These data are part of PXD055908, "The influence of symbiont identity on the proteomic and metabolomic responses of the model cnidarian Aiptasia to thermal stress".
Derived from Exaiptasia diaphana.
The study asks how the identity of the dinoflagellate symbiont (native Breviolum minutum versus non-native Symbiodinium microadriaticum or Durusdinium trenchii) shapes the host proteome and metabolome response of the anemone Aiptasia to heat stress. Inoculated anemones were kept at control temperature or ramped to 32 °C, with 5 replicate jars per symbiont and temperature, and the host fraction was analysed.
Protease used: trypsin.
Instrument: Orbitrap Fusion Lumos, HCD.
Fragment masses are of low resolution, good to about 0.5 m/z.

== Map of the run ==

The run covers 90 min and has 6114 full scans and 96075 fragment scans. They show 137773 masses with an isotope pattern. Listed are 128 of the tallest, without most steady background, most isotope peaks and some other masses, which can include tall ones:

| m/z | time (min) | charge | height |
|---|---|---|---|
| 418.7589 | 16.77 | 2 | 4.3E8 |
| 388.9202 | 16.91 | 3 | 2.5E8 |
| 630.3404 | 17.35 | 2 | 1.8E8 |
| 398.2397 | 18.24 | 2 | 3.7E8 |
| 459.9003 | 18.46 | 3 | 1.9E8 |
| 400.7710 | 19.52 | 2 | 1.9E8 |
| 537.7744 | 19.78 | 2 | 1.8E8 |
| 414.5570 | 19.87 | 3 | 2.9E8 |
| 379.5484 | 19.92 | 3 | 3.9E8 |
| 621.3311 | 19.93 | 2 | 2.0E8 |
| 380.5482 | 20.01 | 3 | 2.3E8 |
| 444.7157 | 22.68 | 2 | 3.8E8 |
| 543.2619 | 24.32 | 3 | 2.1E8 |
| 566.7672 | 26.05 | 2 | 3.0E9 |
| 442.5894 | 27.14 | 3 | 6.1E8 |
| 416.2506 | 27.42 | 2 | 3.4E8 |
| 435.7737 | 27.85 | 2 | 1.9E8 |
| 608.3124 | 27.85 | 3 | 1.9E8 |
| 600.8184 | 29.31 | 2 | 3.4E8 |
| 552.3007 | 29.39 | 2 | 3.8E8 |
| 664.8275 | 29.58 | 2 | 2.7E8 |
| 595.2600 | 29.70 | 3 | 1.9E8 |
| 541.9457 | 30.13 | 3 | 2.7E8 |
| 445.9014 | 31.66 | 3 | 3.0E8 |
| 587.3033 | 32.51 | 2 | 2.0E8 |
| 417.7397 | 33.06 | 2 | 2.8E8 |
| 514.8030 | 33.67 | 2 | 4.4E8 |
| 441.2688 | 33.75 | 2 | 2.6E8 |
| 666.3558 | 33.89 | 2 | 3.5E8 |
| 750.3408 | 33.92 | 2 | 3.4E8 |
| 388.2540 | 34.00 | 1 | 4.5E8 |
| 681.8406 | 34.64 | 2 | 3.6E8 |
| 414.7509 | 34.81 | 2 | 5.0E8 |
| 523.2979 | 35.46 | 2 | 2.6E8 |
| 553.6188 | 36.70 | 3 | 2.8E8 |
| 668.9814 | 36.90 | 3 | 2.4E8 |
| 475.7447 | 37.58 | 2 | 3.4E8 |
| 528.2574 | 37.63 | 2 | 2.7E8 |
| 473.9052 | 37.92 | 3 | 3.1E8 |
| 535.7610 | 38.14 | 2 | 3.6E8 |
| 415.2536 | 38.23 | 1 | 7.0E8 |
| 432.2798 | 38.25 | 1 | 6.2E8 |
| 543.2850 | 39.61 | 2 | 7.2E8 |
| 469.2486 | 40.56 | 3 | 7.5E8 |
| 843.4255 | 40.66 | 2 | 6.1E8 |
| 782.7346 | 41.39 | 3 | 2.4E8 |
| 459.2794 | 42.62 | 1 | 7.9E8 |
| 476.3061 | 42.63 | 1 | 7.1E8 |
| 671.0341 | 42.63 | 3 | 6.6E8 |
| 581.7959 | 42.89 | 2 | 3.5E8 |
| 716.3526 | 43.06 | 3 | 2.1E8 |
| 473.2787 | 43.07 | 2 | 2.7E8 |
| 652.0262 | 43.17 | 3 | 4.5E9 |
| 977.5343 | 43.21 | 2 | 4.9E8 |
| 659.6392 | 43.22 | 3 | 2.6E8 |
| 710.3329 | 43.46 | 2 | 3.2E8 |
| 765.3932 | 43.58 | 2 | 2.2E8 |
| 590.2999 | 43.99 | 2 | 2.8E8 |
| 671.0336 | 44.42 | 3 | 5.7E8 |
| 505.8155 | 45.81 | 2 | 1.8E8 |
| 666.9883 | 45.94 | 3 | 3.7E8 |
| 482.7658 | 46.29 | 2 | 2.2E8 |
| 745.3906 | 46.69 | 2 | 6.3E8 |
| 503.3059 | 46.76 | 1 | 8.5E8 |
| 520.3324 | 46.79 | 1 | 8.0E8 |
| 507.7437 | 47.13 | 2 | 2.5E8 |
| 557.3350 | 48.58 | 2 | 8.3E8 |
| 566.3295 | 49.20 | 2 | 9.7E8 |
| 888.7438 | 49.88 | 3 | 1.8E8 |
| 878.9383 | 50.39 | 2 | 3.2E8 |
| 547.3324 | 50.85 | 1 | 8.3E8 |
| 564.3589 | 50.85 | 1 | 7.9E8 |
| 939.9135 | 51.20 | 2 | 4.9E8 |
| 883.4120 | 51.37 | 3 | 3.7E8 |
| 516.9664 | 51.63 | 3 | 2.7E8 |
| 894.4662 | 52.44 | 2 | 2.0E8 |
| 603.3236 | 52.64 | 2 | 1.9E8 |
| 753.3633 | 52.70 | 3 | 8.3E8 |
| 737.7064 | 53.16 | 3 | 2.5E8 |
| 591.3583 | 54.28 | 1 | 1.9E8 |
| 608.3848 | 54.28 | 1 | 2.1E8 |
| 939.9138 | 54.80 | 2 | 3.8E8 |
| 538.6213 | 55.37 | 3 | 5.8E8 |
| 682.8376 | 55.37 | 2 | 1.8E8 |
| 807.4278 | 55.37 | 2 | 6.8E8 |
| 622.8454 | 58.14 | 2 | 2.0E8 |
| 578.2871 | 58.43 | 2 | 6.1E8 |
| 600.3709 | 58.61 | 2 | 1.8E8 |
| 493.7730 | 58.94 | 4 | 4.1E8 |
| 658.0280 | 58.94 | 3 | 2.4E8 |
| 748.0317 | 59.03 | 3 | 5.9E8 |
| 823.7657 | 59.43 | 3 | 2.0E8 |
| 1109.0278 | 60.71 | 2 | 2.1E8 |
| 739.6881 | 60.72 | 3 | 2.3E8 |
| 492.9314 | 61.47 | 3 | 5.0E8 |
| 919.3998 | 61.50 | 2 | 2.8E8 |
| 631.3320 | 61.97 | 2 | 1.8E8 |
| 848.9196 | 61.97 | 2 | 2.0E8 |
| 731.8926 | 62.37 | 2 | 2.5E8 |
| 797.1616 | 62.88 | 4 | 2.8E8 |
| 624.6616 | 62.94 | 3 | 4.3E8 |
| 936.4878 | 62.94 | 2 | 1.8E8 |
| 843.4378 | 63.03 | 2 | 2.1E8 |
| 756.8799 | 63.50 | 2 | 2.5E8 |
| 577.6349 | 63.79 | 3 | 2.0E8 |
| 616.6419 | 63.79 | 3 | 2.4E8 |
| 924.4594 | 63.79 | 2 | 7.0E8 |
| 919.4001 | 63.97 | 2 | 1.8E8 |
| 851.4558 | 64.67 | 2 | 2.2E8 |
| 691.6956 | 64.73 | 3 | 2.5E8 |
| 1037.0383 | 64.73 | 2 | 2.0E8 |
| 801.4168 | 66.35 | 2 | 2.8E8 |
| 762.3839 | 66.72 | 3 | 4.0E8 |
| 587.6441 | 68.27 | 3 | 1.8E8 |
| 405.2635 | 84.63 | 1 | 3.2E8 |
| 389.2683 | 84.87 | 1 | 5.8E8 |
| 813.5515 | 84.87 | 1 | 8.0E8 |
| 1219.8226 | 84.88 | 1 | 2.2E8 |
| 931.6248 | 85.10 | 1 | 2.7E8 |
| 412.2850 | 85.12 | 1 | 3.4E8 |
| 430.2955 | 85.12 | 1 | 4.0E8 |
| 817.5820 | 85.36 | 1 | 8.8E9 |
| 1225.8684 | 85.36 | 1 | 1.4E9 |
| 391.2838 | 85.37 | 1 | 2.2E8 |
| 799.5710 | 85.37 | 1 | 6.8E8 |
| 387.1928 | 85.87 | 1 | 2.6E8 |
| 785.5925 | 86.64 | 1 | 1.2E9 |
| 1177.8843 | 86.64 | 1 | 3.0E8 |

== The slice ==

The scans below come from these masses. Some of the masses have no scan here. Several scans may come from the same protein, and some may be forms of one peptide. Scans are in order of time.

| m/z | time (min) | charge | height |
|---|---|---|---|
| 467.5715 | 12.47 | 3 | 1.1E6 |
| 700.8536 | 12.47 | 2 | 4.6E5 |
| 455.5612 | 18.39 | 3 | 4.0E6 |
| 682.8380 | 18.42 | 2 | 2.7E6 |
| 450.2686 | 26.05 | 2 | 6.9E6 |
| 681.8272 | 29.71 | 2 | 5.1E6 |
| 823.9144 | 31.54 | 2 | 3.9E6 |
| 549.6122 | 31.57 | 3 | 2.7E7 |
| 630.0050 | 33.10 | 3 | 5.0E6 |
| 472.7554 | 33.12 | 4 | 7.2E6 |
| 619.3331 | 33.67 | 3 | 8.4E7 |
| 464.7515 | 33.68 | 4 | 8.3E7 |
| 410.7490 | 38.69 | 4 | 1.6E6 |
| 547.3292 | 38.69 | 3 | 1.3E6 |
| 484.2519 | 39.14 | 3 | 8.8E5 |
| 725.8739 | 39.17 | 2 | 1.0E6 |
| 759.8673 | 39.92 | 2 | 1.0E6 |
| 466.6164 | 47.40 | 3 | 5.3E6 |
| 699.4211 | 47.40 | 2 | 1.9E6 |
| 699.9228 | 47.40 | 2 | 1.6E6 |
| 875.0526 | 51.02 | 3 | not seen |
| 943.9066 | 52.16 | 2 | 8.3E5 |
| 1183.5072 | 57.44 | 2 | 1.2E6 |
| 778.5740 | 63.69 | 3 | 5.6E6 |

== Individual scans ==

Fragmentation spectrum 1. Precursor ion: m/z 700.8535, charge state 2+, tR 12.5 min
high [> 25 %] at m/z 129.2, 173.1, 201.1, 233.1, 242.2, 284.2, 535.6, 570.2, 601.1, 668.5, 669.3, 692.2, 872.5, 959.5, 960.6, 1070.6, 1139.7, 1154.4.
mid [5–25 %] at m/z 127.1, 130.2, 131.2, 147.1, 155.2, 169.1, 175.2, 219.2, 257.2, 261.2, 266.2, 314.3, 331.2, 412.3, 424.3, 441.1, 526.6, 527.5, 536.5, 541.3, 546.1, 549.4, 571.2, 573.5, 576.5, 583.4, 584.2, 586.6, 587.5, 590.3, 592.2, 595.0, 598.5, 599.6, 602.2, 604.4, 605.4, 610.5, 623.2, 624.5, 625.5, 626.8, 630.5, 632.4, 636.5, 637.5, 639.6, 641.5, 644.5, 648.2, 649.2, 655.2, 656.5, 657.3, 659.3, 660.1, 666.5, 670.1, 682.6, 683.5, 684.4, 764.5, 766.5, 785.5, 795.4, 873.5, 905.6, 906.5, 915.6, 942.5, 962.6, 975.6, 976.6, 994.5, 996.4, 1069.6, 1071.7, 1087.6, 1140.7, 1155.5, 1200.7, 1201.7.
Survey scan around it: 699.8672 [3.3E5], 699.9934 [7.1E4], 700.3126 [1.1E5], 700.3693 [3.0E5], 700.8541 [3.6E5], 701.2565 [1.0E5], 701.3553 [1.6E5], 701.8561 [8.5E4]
Possible peptides:
  SLLQSSEDEKHK, 99%
Fragment ions: 129.2 [y1-H2O], 147.1 [y1], 173.1 [a2], 201.1 [b2], 266.2 [y2-H2O], 284.2 [y2], 314.3 [b3], 412.3 [y3], 424.3 [b4-H2O], 541.3 [y4], 601.1 [y10²⁺], 692.2 [precursor-H2O²⁺], 785.5 [y6], 872.5 [y7], 873.5 [y7 iso1], 942.5 [y8-NH3], 959.5 [y8], 960.6 [y8 iso1], 1087.6 [y9], 1200.7 [y10], 1201.7 [y10 iso1]

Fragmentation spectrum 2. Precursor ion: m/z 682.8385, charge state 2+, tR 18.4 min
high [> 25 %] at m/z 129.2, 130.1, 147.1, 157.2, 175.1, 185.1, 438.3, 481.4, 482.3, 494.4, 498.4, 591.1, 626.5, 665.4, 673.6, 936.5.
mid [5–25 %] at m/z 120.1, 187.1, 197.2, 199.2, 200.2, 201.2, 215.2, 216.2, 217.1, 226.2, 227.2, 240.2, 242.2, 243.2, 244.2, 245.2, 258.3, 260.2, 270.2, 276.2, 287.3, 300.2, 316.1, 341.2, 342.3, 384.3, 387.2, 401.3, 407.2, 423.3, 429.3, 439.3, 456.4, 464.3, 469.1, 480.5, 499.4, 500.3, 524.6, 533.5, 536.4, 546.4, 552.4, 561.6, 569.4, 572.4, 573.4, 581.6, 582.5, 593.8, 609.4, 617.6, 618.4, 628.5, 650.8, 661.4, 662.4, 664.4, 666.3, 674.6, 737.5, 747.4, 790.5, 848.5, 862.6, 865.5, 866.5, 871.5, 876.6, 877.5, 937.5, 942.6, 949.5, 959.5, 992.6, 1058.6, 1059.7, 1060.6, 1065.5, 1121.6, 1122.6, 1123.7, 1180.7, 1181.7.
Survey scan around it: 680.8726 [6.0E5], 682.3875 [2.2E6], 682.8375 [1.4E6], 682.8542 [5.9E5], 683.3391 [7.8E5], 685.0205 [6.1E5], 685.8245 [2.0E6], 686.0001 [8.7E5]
Possible peptides:
  LADEAQKDAFEK, 99%
Fragment ions: 120.1 [imm. F], 129.2 [y1-H2O], 147.1 [y1], 157.2 [a2], 185.1 [b2], 258.3 [y2-H2O], 276.2 [y2], 300.2 [b3], 401.3 [a4], 423.3 [y3], 429.3 [b4], 494.4 [y4], 500.3 [b5], 591.1 [y10²⁺], 609.4 [y5], 626.5 [y11²⁺], 673.6 [precursor-H2O²⁺], 737.5 [y6], 848.5 [y7-NH3], 865.5 [y7], 866.5 [y7 iso1], 871.5 [b8], 936.5 [y8], 937.5 [y8 iso1], 942.6 [b9], 1065.5 [y9], 1180.7 [y10], 1181.7 [y10 iso1]

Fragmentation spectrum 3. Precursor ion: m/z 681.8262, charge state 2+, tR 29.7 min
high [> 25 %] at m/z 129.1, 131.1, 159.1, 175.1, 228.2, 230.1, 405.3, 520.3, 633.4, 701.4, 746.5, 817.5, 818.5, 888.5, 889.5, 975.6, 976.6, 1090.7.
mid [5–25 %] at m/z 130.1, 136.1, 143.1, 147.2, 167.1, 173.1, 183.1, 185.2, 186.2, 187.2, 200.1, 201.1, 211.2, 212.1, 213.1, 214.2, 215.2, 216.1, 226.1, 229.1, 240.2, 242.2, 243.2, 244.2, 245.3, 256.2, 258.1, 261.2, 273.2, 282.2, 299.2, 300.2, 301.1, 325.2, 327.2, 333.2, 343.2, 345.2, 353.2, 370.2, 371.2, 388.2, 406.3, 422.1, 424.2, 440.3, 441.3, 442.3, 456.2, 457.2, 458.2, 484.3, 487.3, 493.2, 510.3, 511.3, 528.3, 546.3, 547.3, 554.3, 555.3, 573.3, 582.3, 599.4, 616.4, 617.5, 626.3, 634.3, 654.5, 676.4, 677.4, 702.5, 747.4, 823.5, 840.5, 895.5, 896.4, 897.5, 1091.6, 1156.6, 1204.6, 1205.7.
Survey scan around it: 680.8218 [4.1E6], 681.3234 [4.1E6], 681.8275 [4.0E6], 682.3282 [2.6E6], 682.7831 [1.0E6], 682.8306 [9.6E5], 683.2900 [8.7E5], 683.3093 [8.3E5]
Possible peptides:
  SANDSAALLDTER, 99%
Fragment ions: 131.1 [a2], 159.1 [b2], 175.1 [y1], 256.2 [b3-NH3], 273.2 [b3], 370.2 [b4-H2O], 388.2 [b4], 405.3 [y3], 406.3 [y3 iso1], 457.2 [b5-H2O], 458.2 [b5-NH3], 520.3 [y4], 528.3 [b6-H2O], 546.3 [b6], 616.4 [y5-NH3], 633.4 [y5], 634.3 [y5 iso1], 746.5 [y6], 747.4 [y6 iso1], 817.5 [y7], 818.5 [y7 iso1], 888.5 [y8], 889.5 [y8 iso1], 975.6 [y9], 976.6 [y9 iso1], 1090.7 [y10], 1091.6 [y10 iso1], 1204.6 [y11], 1205.7 [y11 iso1]

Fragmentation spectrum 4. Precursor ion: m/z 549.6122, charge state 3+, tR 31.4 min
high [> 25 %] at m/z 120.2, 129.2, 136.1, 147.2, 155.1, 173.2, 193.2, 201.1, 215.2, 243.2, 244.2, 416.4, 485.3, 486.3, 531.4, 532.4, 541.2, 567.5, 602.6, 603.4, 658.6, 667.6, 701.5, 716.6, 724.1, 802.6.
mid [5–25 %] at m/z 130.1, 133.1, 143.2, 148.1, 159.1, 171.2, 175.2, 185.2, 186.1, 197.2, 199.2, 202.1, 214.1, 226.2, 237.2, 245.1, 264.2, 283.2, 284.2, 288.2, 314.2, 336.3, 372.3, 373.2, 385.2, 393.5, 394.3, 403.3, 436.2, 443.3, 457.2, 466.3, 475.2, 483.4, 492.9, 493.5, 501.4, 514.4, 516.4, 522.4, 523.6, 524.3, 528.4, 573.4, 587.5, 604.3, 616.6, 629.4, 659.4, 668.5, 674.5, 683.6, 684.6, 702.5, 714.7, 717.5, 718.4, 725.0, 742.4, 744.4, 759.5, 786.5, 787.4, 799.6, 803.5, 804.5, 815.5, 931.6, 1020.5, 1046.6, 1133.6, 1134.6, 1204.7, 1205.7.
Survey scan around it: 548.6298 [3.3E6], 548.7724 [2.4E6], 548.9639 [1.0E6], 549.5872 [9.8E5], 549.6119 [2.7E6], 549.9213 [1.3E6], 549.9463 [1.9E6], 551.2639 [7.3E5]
Possible peptides:
  AELEASDETVADLRK, 99%
Fragment ions: 129.2 [y1-H2O], 147.2 [y1], 173.2 [a2], 201.1 [b2], 314.2 [b3], 416.4 [y3], 443.3 [b4], 466.3 [y8²⁺], 531.4 [y4], 567.5 [y10²⁺], 573.4 [a6], 602.6 [y5 or y11²⁺], 616.6 [b12²⁺], 667.6 [y12²⁺], 701.5 [y6], 702.5 [y6 iso1], 724.1 [y13²⁺], 802.6 [y7], 803.5 [y7 iso1], 931.6 [y8], 1046.6 [y9], 1133.6 [y10], 1134.6 [y10 iso1], 1204.7 [y11], 1205.7 [y11 iso1]

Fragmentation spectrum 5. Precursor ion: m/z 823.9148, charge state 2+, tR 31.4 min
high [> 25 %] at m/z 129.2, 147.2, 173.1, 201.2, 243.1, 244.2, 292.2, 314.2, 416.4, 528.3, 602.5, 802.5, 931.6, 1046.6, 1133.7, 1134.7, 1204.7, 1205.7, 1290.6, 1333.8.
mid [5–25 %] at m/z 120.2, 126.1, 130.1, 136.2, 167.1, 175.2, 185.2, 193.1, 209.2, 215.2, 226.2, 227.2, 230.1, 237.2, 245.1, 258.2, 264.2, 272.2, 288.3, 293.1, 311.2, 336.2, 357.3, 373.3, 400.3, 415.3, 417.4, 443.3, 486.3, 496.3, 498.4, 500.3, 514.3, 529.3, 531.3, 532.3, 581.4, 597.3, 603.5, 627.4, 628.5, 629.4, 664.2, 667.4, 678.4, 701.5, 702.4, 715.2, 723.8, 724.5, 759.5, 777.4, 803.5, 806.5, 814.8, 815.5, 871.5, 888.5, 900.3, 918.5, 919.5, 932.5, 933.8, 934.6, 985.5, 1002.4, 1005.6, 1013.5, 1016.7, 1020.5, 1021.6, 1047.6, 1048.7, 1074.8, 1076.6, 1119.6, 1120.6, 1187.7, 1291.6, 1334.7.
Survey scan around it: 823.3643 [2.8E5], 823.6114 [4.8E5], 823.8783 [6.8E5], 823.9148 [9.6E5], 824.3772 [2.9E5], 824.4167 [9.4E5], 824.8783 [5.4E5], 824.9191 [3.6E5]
The same neutral mass as scan 4, in a different charge state and at about the same time. Recurring here: scan 4's y4, y6, y7, y8, y9, y10, y11 and y12²⁺.
Possible peptides:
  AELEASDETVADLRK, 99%
Fragment ions: 129.2 [y1-H2O], 147.2 [y1], 173.1 [a2], 201.2 [b2], 314.2 [b3], 415.3 [a4], 416.4 [y3], 417.4 [y3 iso1], 443.3 [b4], 486.3 [a5], 496.3 [b5-H2O], 514.3 [b5], 531.3 [y4], 602.5 [y5], 603.5 [y5 iso1], 667.4 [y12²⁺], 701.5 [y6], 702.4 [y6 iso1], 802.5 [y7], 803.5 [y7 iso1], 931.6 [y8], 932.5 [y8 iso1], 1046.6 [y9], 1047.6 [y9 iso1], 1133.7 [y10], 1134.7 [y10 iso1], 1187.7 [y11-NH3], 1204.7 [y11], 1205.7 [y11 iso1], 1333.8 [y12], 1334.7 [y12 iso1]

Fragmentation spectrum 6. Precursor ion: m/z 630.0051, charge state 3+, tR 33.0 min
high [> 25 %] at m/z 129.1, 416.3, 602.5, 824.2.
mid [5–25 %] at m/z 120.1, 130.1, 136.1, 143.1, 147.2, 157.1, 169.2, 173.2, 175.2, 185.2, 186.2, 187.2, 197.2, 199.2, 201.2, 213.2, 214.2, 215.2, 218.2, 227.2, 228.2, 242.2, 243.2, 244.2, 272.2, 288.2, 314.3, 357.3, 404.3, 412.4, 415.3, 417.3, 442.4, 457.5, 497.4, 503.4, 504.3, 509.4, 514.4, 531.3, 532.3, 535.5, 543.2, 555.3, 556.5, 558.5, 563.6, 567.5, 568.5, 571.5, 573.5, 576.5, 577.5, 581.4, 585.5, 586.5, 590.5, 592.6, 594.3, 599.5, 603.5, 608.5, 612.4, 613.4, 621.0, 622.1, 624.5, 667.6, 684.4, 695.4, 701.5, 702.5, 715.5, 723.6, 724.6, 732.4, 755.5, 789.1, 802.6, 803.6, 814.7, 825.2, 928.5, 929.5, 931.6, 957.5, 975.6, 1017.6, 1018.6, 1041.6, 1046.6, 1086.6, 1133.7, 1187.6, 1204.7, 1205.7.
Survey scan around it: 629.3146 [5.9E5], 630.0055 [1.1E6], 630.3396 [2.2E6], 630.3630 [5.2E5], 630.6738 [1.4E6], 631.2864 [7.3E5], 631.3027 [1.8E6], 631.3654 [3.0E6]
Against scan 5, this peptide measures about 241.18 Da heavier. Recurring here: scan 5's y5, y6, y7, y8, y9, y10, y11 and y12²⁺. Shifted by that mass: scan 5's b2 to 442.4 (b4 here), b3 to 555.3 (b5 here), b5 to 755.5 (b7 here).
Possible peptides:
  LKAELEASDETVADLRK, 99%
Fragment ions: 129.1 [y1-H2O], 147.2 [y1], 157.1 [b3²⁺], 242.2 [b2], 416.3 [y3], 417.3 [y3 iso1], 442.4 [b4], 514.4 [y4-NH3], 531.3 [y4], 555.3 [b5], 567.5 [y10²⁺], 602.5 [y5], 603.5 [y5 iso1], 667.6 [y12²⁺], 701.5 [y6], 755.5 [b7], 802.6 [y7], 824.2 [y15²⁺], 931.6 [y8], 957.5 [b9], 1046.6 [y9], 1086.6 [b10], 1133.7 [y10], 1187.6 [b11], 1204.7 [y11], 1205.7 [y11 iso1]

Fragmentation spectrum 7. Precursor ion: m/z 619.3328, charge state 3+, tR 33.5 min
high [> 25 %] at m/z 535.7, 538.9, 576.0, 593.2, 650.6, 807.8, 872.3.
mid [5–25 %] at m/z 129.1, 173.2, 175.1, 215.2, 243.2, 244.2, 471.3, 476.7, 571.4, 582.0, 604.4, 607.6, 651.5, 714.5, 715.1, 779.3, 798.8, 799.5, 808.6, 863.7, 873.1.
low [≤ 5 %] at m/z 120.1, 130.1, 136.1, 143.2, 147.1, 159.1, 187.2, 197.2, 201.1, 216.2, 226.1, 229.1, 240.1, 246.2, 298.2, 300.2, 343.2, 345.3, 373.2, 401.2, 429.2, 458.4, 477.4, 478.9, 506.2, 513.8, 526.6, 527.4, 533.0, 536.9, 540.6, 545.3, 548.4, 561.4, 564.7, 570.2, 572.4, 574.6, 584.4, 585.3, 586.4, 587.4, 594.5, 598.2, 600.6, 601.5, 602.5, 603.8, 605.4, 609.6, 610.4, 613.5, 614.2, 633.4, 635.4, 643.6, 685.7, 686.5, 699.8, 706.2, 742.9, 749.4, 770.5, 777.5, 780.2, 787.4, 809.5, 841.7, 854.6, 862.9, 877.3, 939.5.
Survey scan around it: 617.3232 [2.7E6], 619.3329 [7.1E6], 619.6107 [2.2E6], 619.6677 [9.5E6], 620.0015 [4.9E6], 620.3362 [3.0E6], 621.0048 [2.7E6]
Possible peptides:
  LEGEKDDINRDLLVAR, 99%
Fragment ions: 175.1 [y1], 215.2 [a2 or b4²⁺], 243.2 [b2], 246.2 [y2], 300.2 [b3], 345.3 [y3], 429.2 [b4], 458.4 [y4], 535.7 [y9²⁺], 538.9 [y14³⁺], 571.4 [y5], 572.4 [y5 iso1], 582.0 [y15³⁺], 593.2 [y10²⁺], 650.6 [y11²⁺], 686.5 [y6], 714.5 [y12²⁺], 779.3 [y13²⁺], 787.4 [b7], 807.8 [y14²⁺], 872.3 [y15²⁺]

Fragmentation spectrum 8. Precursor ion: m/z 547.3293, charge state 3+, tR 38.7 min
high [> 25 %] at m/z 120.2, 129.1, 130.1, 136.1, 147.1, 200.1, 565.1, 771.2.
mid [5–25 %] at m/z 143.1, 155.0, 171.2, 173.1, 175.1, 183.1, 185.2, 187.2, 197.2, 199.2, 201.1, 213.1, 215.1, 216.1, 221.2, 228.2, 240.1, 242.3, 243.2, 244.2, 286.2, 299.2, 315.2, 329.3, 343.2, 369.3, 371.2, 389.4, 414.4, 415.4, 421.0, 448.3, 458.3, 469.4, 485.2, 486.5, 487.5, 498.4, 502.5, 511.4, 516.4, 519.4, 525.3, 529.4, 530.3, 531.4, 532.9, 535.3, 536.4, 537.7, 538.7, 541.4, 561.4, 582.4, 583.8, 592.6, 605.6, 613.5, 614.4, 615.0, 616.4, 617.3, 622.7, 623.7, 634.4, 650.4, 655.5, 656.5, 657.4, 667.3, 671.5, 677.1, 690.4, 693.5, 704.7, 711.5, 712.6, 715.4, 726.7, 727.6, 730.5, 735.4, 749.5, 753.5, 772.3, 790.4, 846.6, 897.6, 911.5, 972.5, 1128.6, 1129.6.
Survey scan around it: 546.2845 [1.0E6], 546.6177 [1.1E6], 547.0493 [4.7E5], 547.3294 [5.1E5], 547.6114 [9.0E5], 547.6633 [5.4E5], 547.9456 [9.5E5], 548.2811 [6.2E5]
Possible peptides:
  VAQLEKELLNLKNK, 99%
Fragment ions: 129.1 [y1-H2O], 143.1 [a2], 147.1 [y1], 171.2 [b2], 299.2 [b3], 389.4 [y3], 486.5 [y8²⁺], 502.5 [y4], 615.0 [y10²⁺], 616.4 [y5], 671.5 [y11²⁺], 690.4 [b12²⁺], 735.4 [y12²⁺], 771.2 [y13²⁺], 911.5 [b8]

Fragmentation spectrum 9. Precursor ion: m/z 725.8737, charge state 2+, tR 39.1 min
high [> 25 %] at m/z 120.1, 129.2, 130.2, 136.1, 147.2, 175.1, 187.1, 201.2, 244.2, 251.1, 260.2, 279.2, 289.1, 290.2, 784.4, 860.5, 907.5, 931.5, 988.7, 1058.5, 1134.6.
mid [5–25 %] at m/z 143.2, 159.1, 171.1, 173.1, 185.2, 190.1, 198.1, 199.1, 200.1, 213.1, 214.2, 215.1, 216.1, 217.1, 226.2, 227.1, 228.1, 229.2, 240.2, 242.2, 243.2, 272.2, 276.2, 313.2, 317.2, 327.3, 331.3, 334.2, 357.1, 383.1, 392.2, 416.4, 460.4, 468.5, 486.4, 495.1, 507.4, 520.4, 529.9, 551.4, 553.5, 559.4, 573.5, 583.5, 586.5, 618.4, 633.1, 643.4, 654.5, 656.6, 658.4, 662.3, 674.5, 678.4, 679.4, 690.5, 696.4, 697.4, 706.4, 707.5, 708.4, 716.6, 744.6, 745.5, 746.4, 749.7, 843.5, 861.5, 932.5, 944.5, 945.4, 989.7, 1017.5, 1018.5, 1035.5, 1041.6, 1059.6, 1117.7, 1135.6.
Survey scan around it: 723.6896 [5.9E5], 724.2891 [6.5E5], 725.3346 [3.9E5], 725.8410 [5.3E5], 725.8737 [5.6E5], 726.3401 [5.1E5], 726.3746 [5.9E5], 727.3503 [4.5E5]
Possible peptides:
  DAFEKDATIEALK, 99%
Fragment ions: 120.1 [imm. F], 129.2 [y1-H2O], 147.2 [y1], 159.1 [a2], 187.1 [b2], 243.2 [y2-NH3], 260.2 [y2], 331.3 [y3], 334.2 [b3], 460.4 [y4], 559.4 [y10²⁺], 573.5 [y5], 633.1 [y11²⁺], 674.5 [y6], 706.4 [b6], 745.5 [y7], 843.5 [y8-NH3], 860.5 [y8], 861.5 [y8 iso1], 988.7 [y9], 989.7 [y9 iso1], 1117.7 [y10]

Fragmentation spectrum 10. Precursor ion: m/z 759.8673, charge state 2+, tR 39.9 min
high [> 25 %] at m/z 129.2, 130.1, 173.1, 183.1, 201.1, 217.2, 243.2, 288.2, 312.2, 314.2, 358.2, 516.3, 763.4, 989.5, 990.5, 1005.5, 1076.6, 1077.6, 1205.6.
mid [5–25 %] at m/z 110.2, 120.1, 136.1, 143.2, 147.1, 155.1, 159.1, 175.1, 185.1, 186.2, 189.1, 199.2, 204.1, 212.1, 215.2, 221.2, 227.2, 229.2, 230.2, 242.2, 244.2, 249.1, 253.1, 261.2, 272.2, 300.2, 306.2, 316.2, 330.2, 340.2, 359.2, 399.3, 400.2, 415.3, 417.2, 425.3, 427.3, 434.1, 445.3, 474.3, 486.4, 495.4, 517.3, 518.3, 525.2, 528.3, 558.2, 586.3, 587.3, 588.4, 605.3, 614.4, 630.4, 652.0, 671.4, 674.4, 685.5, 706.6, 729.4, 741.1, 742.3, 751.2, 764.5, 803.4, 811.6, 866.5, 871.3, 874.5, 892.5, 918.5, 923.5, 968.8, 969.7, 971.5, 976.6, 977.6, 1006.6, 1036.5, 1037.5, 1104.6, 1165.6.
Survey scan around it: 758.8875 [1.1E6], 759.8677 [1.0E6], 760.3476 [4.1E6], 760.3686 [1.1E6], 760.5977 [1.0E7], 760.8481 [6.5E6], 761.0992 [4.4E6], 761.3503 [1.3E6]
Compared with scan 4, the neutral mass is about 128.09 Da lighter. Recurring here: that scan's b2 and b3. Shifted by that mass: scan 4's y3 to 288.2 (y2 here), y7 to 674.4 (y6 here), y8 to 803.4 (y7 here), y9 to 918.5 (y8 here), y10 to 1005.5 (y9 here).
Possible peptides:
  AELEASDETVADLR, 99%
Fragment ions: 173.1 [a2], 175.1 [y1], 183.1 [b2-H2O], 201.1 [b2], 288.2 [y2], 314.2 [b3], 415.3 [a4], 425.3 [b4-H2O], 474.3 [y4], 674.4 [y6], 803.4 [y7], 918.5 [y8], 1005.5 [y9], 1006.6 [y9 iso1], 1076.6 [y10], 1077.6 [y10 iso1], 1205.6 [y11]

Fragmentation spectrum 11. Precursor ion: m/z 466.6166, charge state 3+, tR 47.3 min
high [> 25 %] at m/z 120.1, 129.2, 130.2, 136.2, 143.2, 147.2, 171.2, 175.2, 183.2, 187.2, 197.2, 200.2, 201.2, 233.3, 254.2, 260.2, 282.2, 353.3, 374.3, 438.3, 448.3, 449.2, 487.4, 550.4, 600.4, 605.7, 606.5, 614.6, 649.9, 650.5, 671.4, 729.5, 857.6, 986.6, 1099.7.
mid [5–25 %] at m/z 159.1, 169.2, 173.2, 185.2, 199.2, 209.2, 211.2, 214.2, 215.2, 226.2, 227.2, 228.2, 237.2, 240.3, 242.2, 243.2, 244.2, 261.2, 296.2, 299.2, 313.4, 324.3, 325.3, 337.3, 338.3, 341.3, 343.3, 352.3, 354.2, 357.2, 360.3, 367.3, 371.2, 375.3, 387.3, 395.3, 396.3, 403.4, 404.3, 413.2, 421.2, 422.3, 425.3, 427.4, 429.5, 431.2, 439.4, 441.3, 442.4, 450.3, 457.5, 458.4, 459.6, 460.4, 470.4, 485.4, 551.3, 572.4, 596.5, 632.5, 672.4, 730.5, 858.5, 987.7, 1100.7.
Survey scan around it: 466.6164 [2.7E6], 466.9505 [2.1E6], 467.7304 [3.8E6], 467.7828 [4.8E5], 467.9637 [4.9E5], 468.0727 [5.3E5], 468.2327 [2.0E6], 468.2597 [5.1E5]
Compared with scan 8, this peptide measures about 242.14 Da lighter. Shared peaks include that scan's b2, b3 and y1. Shifted by that mass, divided by the ion's charge: that scan's y4 to 260.2 (y2 here), y5 to 374.3 (y3 here), y11²⁺ to 550.4 (y9²⁺ here), y12²⁺ to 614.6 (y10²⁺ here), y13²⁺ to 649.9 (y11²⁺ here).
Possible peptides:
  VAQLEKELLNLK, 99%
Fragment ions: 129.2 [y1-H2O], 143.2 [a2], 147.2 [y1], 171.2 [b2], 242.2 [y2-H2O], 260.2 [y2], 299.2 [b3], 374.3 [y3], 429.5 [y7²⁺], 470.4 [y4-NH3], 487.4 [y4], 550.4 [y9²⁺], 600.4 [y5], 614.6 [y10²⁺], 649.9 [y11²⁺], 729.5 [y6], 730.5 [y6 iso1], 857.6 [y7], 858.5 [y7 iso1], 986.6 [y8], 987.7 [y8 iso1], 1099.7 [y9], 1100.7 [y9 iso1]

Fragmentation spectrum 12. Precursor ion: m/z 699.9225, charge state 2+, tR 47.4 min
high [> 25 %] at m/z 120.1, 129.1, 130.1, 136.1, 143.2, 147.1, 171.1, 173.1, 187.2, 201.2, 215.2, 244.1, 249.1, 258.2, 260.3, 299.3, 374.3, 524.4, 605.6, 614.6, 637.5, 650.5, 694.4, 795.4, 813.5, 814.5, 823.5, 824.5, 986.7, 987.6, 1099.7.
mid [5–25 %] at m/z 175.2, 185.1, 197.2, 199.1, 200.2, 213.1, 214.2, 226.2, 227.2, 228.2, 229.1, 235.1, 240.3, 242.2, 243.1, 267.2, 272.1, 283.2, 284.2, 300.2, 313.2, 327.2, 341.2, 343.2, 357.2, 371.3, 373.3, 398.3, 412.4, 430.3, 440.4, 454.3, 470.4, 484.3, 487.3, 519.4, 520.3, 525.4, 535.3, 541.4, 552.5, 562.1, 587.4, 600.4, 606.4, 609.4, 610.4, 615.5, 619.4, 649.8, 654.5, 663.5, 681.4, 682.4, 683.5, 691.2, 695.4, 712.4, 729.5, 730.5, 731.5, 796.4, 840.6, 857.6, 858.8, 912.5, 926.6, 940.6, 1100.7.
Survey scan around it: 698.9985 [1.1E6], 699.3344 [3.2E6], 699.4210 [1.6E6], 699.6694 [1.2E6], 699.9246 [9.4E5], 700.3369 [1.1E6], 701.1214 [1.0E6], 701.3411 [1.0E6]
Possible peptides:
  VAQLEKELLNLK as its M+1 isotope, 99%
Fragment ions: 129.1 [y1-H2O], 143.2 [a2], 147.1 [y1], 171.1 [b2], 260.3 [y2], 299.3 [b3], 357.2 [y3-NH3], 374.3 [y3], 412.4 [b4], 470.4 [y4-NH3], 487.3 [y4], 524.4 [b5-NH3], 541.4 [b5], 600.4 [y5], 614.6 [y10²⁺], 729.5 [y6], 840.6 [y7-NH3], 857.6 [y7], 986.7 [y8], 987.6 [y8 iso1], 1099.7 [y9], 1100.7 [y9 iso1]

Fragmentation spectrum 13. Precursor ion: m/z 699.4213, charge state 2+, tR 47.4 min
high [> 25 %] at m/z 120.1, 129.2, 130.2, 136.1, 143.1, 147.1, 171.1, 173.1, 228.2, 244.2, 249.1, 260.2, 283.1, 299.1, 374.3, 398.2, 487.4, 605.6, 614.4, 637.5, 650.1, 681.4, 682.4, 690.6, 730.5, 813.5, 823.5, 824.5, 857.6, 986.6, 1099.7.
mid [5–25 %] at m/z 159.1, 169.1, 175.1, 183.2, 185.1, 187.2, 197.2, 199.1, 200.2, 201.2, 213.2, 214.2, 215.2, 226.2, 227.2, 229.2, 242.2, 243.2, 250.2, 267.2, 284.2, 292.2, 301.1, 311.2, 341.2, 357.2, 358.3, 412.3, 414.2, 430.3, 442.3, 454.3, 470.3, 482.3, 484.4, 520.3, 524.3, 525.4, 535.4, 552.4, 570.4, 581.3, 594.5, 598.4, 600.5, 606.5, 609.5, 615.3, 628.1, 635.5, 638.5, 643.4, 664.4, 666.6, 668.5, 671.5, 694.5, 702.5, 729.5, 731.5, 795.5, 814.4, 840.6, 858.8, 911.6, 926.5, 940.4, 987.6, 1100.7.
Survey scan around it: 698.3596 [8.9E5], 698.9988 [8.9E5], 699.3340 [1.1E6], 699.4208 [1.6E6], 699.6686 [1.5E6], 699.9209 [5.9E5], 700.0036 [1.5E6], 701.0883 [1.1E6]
Same neutral mass as scan 11, in a different charge state and at about the same time. Shared peaks include that scan's y4, y5, y6, y7, y8, y9, y10²⁺ and y11²⁺.
Possible peptides:
  VAQLEKELLNLK, 99%
Fragment ions: 129.2 [y1-H2O], 143.1 [a2], 147.1 [y1], 171.1 [b2], 242.2 [y2-H2O], 260.2 [y2], 299.1 [b3], 357.2 [y3-NH3], 374.3 [y3], 412.3 [b4], 470.3 [y4-NH3], 487.4 [y4], 524.3 [b5-NH3], 600.5 [y5], 614.4 [y10²⁺], 650.1 [y11²⁺], 690.6 [precursor-H2O²⁺], 729.5 [y6], 840.6 [y7-NH3], 857.6 [y7], 911.6 [b8], 986.6 [y8], 987.6 [y8 iso1], 1099.7 [y9], 1100.7 [y9 iso1]

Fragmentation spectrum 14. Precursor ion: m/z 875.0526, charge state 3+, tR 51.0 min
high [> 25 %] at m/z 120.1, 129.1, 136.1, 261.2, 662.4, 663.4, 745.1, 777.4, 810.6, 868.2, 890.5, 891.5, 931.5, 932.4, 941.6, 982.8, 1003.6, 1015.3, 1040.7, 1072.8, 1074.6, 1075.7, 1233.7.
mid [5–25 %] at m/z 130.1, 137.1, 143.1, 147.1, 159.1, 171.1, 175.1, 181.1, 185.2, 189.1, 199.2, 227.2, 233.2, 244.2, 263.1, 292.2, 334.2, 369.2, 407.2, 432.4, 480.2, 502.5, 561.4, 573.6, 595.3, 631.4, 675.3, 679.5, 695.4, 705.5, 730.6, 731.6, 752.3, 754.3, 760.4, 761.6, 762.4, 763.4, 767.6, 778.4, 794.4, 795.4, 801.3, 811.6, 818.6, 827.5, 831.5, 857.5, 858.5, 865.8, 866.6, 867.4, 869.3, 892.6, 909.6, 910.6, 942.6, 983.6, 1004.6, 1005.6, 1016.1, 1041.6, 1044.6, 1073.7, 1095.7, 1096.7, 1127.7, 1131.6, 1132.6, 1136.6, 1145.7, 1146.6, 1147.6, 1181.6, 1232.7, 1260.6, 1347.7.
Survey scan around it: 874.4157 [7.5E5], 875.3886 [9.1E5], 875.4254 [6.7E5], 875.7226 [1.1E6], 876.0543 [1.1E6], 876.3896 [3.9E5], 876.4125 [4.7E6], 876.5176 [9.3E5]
Possible peptides:
  TSYQDFM(ox)DSANDSAALLDTEREK, 99%
Fragment ions: 120.1 [imm. F], 129.1 [y1-H2O], 136.1 [imm. Y], 147.1 [y1], 189.1 [b2], 334.2 [b3-H2O], 432.4 [y3], 480.2 [b4], 561.4 [y4], 595.3 [b5], 662.4 [y5], 663.4 [y5 iso1], 760.4 [y6-NH3], 777.4 [y6], 778.4 [y6 iso1], 810.6 [y15²⁺], 868.2 [y16²⁺], 890.5 [y7], 891.5 [y7 iso1], 941.6 [y17²⁺], 1003.6 [y8], 1004.6 [y8 iso1], 1072.8 [y19²⁺], 1074.6 [y9], 1075.7 [y9 iso1], 1127.7 [y10-H2O or y20-H2O²⁺], 1136.6 [y20²⁺], 1145.7 [y10], 1146.6 [y10 iso1], 1232.7 [y11], 1347.7 [y12]

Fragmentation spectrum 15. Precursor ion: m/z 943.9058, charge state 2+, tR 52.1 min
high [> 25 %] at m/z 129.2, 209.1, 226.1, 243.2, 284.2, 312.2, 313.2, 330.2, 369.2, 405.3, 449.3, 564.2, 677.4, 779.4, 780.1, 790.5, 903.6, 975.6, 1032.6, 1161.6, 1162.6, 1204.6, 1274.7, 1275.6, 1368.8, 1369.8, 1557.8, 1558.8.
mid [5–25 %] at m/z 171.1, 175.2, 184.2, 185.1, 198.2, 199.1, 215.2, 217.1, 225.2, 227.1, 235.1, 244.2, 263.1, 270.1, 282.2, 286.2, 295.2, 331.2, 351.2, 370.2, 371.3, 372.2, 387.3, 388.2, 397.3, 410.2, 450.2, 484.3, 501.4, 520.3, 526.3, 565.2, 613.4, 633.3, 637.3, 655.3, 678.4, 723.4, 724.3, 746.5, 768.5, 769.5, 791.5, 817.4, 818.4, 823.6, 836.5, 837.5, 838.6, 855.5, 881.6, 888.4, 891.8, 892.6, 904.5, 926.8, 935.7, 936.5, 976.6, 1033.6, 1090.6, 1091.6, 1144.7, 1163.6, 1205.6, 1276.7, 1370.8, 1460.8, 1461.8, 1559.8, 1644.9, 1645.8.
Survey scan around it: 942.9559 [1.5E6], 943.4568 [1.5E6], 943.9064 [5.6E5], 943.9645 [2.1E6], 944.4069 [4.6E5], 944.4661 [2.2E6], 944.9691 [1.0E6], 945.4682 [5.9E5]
Compared with scan 3, the neutral mass is about 524.16 Da heavier. Recurring here: that scan's y4, y5, y6, y7, y8, y9, y10 and y11.
Possible peptides:
  DFM(ox)DSANDSAALLDTER, 90%
Fragment ions: 175.2 [y1], 235.1 [a2], 263.1 [b2], 286.2 [y2-H2O], 387.3 [y3-H2O], 405.3 [y3], 410.2 [b3], 520.3 [y4], 633.3 [y5], 655.3 [a6], 746.5 [y6], 779.4 [b7-H2O], 817.4 [y7], 818.4 [y7 iso1], 888.4 [y8], 975.6 [y9], 976.6 [y9 iso1], 1090.6 [y10], 1091.6 [y10 iso1], 1204.6 [y11], 1205.6 [y11 iso1], 1275.6 [y12], 1276.7 [y12 iso1]

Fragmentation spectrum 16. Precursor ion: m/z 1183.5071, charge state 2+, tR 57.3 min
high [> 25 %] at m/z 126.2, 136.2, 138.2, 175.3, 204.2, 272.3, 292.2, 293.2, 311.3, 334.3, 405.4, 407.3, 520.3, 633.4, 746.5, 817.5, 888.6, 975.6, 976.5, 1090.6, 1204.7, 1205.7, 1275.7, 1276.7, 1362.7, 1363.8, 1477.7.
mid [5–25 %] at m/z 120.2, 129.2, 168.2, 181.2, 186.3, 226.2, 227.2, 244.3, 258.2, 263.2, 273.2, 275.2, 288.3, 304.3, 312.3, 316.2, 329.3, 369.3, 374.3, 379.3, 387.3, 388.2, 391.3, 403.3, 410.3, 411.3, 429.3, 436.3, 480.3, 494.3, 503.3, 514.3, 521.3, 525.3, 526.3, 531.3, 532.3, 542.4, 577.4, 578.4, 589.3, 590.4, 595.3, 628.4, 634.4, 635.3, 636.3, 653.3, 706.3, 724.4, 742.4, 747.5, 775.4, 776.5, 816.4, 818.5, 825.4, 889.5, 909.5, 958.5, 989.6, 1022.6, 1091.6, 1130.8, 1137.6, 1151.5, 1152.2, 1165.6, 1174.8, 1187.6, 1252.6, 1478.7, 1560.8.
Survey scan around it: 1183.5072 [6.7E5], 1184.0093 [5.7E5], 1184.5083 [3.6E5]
Relative to scan 14, this peptide measures about 257.14 Da lighter. Shared peaks include scan 14's b4 and b5. Moved by the same mass: that scan's y3 to 175.3 (y1 here), y4 to 304.3 (y2 here), y5 to 405.4 (y3 here), y6 to 520.3 (y4 here), y7 to 633.4 (y5 here).
Possible peptides:
  TSYQDFM(ox)DSANDSAALLDTER, 99%
Fragment ions: 120.2 [imm. F], 136.2 [imm. Y], 175.3 [y1], 304.3 [y2], 334.3 [b3-H2O], 387.3 [y3-H2O], 388.2 [y3-NH3], 405.4 [y3], 480.3 [b4], 503.3 [y4-NH3], 520.3 [y4], 521.3 [y4 iso1], 577.4 [b5-H2O], 595.3 [b5], 633.4 [y5], 634.4 [y5 iso1], 724.4 [b6-H2O], 742.4 [b6], 746.5 [y6], 747.5 [y6 iso1], 817.5 [y7], 818.5 [y7 iso1], 888.6 [y8], 958.5 [y9-NH3], 975.6 [y9], 976.5 [y9 iso1], 1090.6 [y10], 1174.8 [precursor-H2O²⁺], 1187.6 [y11-NH3], 1204.7 [y11], 1205.7 [y11 iso1], 1275.7 [y12], 1276.7 [y12 iso1], 1362.7 [y13], 1363.8 [y13 iso1], 1477.7 [y14], 1478.7 [y14 iso1]

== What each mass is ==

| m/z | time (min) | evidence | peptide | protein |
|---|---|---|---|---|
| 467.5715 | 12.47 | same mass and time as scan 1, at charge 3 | SLLQSSEDEKHK | Uncharacterized protein (A0A913WWE5) |
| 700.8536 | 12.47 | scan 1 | SLLQSSEDEKHK | Uncharacterized protein (A0A913WWE5) |
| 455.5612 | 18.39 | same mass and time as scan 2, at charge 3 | LADEAQKDAFEK | Uncharacterized protein (A0A913WWE5) |
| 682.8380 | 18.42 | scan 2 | LADEAQKDAFEK | Uncharacterized protein (A0A913WWE5) |
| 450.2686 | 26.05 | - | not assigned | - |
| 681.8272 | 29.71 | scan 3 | SANDSAALLDTER | Uncharacterized protein (A0A913WWE5) |
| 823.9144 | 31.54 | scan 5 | AELEASDETVADLRK | Uncharacterized protein (A0A913WWE5) |
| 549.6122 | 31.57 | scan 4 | AELEASDETVADLRK | Uncharacterized protein (A0A913WWE5) |
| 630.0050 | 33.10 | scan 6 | LKAELEASDETVADLRK | Uncharacterized protein (A0A913WWE5) |
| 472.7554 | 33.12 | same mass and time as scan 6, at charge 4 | LKAELEASDETVADLRK | Uncharacterized protein (A0A913WWE5) |
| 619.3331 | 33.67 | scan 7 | LEGEKDDINRDLLVAR | Uncharacterized protein (A0A913WWE5) |
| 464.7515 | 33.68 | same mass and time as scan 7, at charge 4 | LEGEKDDINRDLLVAR | Uncharacterized protein (A0A913WWE5) |
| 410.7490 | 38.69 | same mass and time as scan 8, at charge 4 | VAQLEKELLNLKNK | Uncharacterized protein (A0A913WWE5) |
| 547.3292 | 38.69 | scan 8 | VAQLEKELLNLKNK | Uncharacterized protein (A0A913WWE5) |
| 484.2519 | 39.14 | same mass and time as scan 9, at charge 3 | DAFEKDATIEALK | Uncharacterized protein (A0A913WWE5) |
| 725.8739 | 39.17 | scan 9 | DAFEKDATIEALK | Uncharacterized protein (A0A913WWE5) |
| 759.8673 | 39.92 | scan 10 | AELEASDETVADLR | Uncharacterized protein (A0A913WWE5) |
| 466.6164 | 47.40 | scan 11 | VAQLEKELLNLK | Uncharacterized protein (A0A913WWE5) |
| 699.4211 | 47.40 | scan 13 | VAQLEKELLNLK | Uncharacterized protein (A0A913WWE5) |
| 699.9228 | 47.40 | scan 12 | VAQLEKELLNLK as its M+1 isotope | Uncharacterized protein (A0A913WWE5) |
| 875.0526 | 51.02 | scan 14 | TSYQDFM(ox)DSANDSAALLDTEREK | Uncharacterized protein (A0A913WWE5) |
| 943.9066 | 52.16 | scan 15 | DFM(ox)DSANDSAALLDTER | Uncharacterized protein (A0A913WWE5) |
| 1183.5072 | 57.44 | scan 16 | TSYQDFM(ox)DSANDSAALLDTER | Uncharacterized protein (A0A913WWE5) |
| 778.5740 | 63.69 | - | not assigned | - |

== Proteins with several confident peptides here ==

- Scans 1, 2, 3, 4, 5, 6, 7, 8, 9, 10, 11, 12, 13, 14, 15 and 16: 13 peptides of Uncharacterized protein (A0A913WWE5). These scans cover residues 729-748, 770-781, 826-862, 880-896 and 901-916 of its 2825 residues.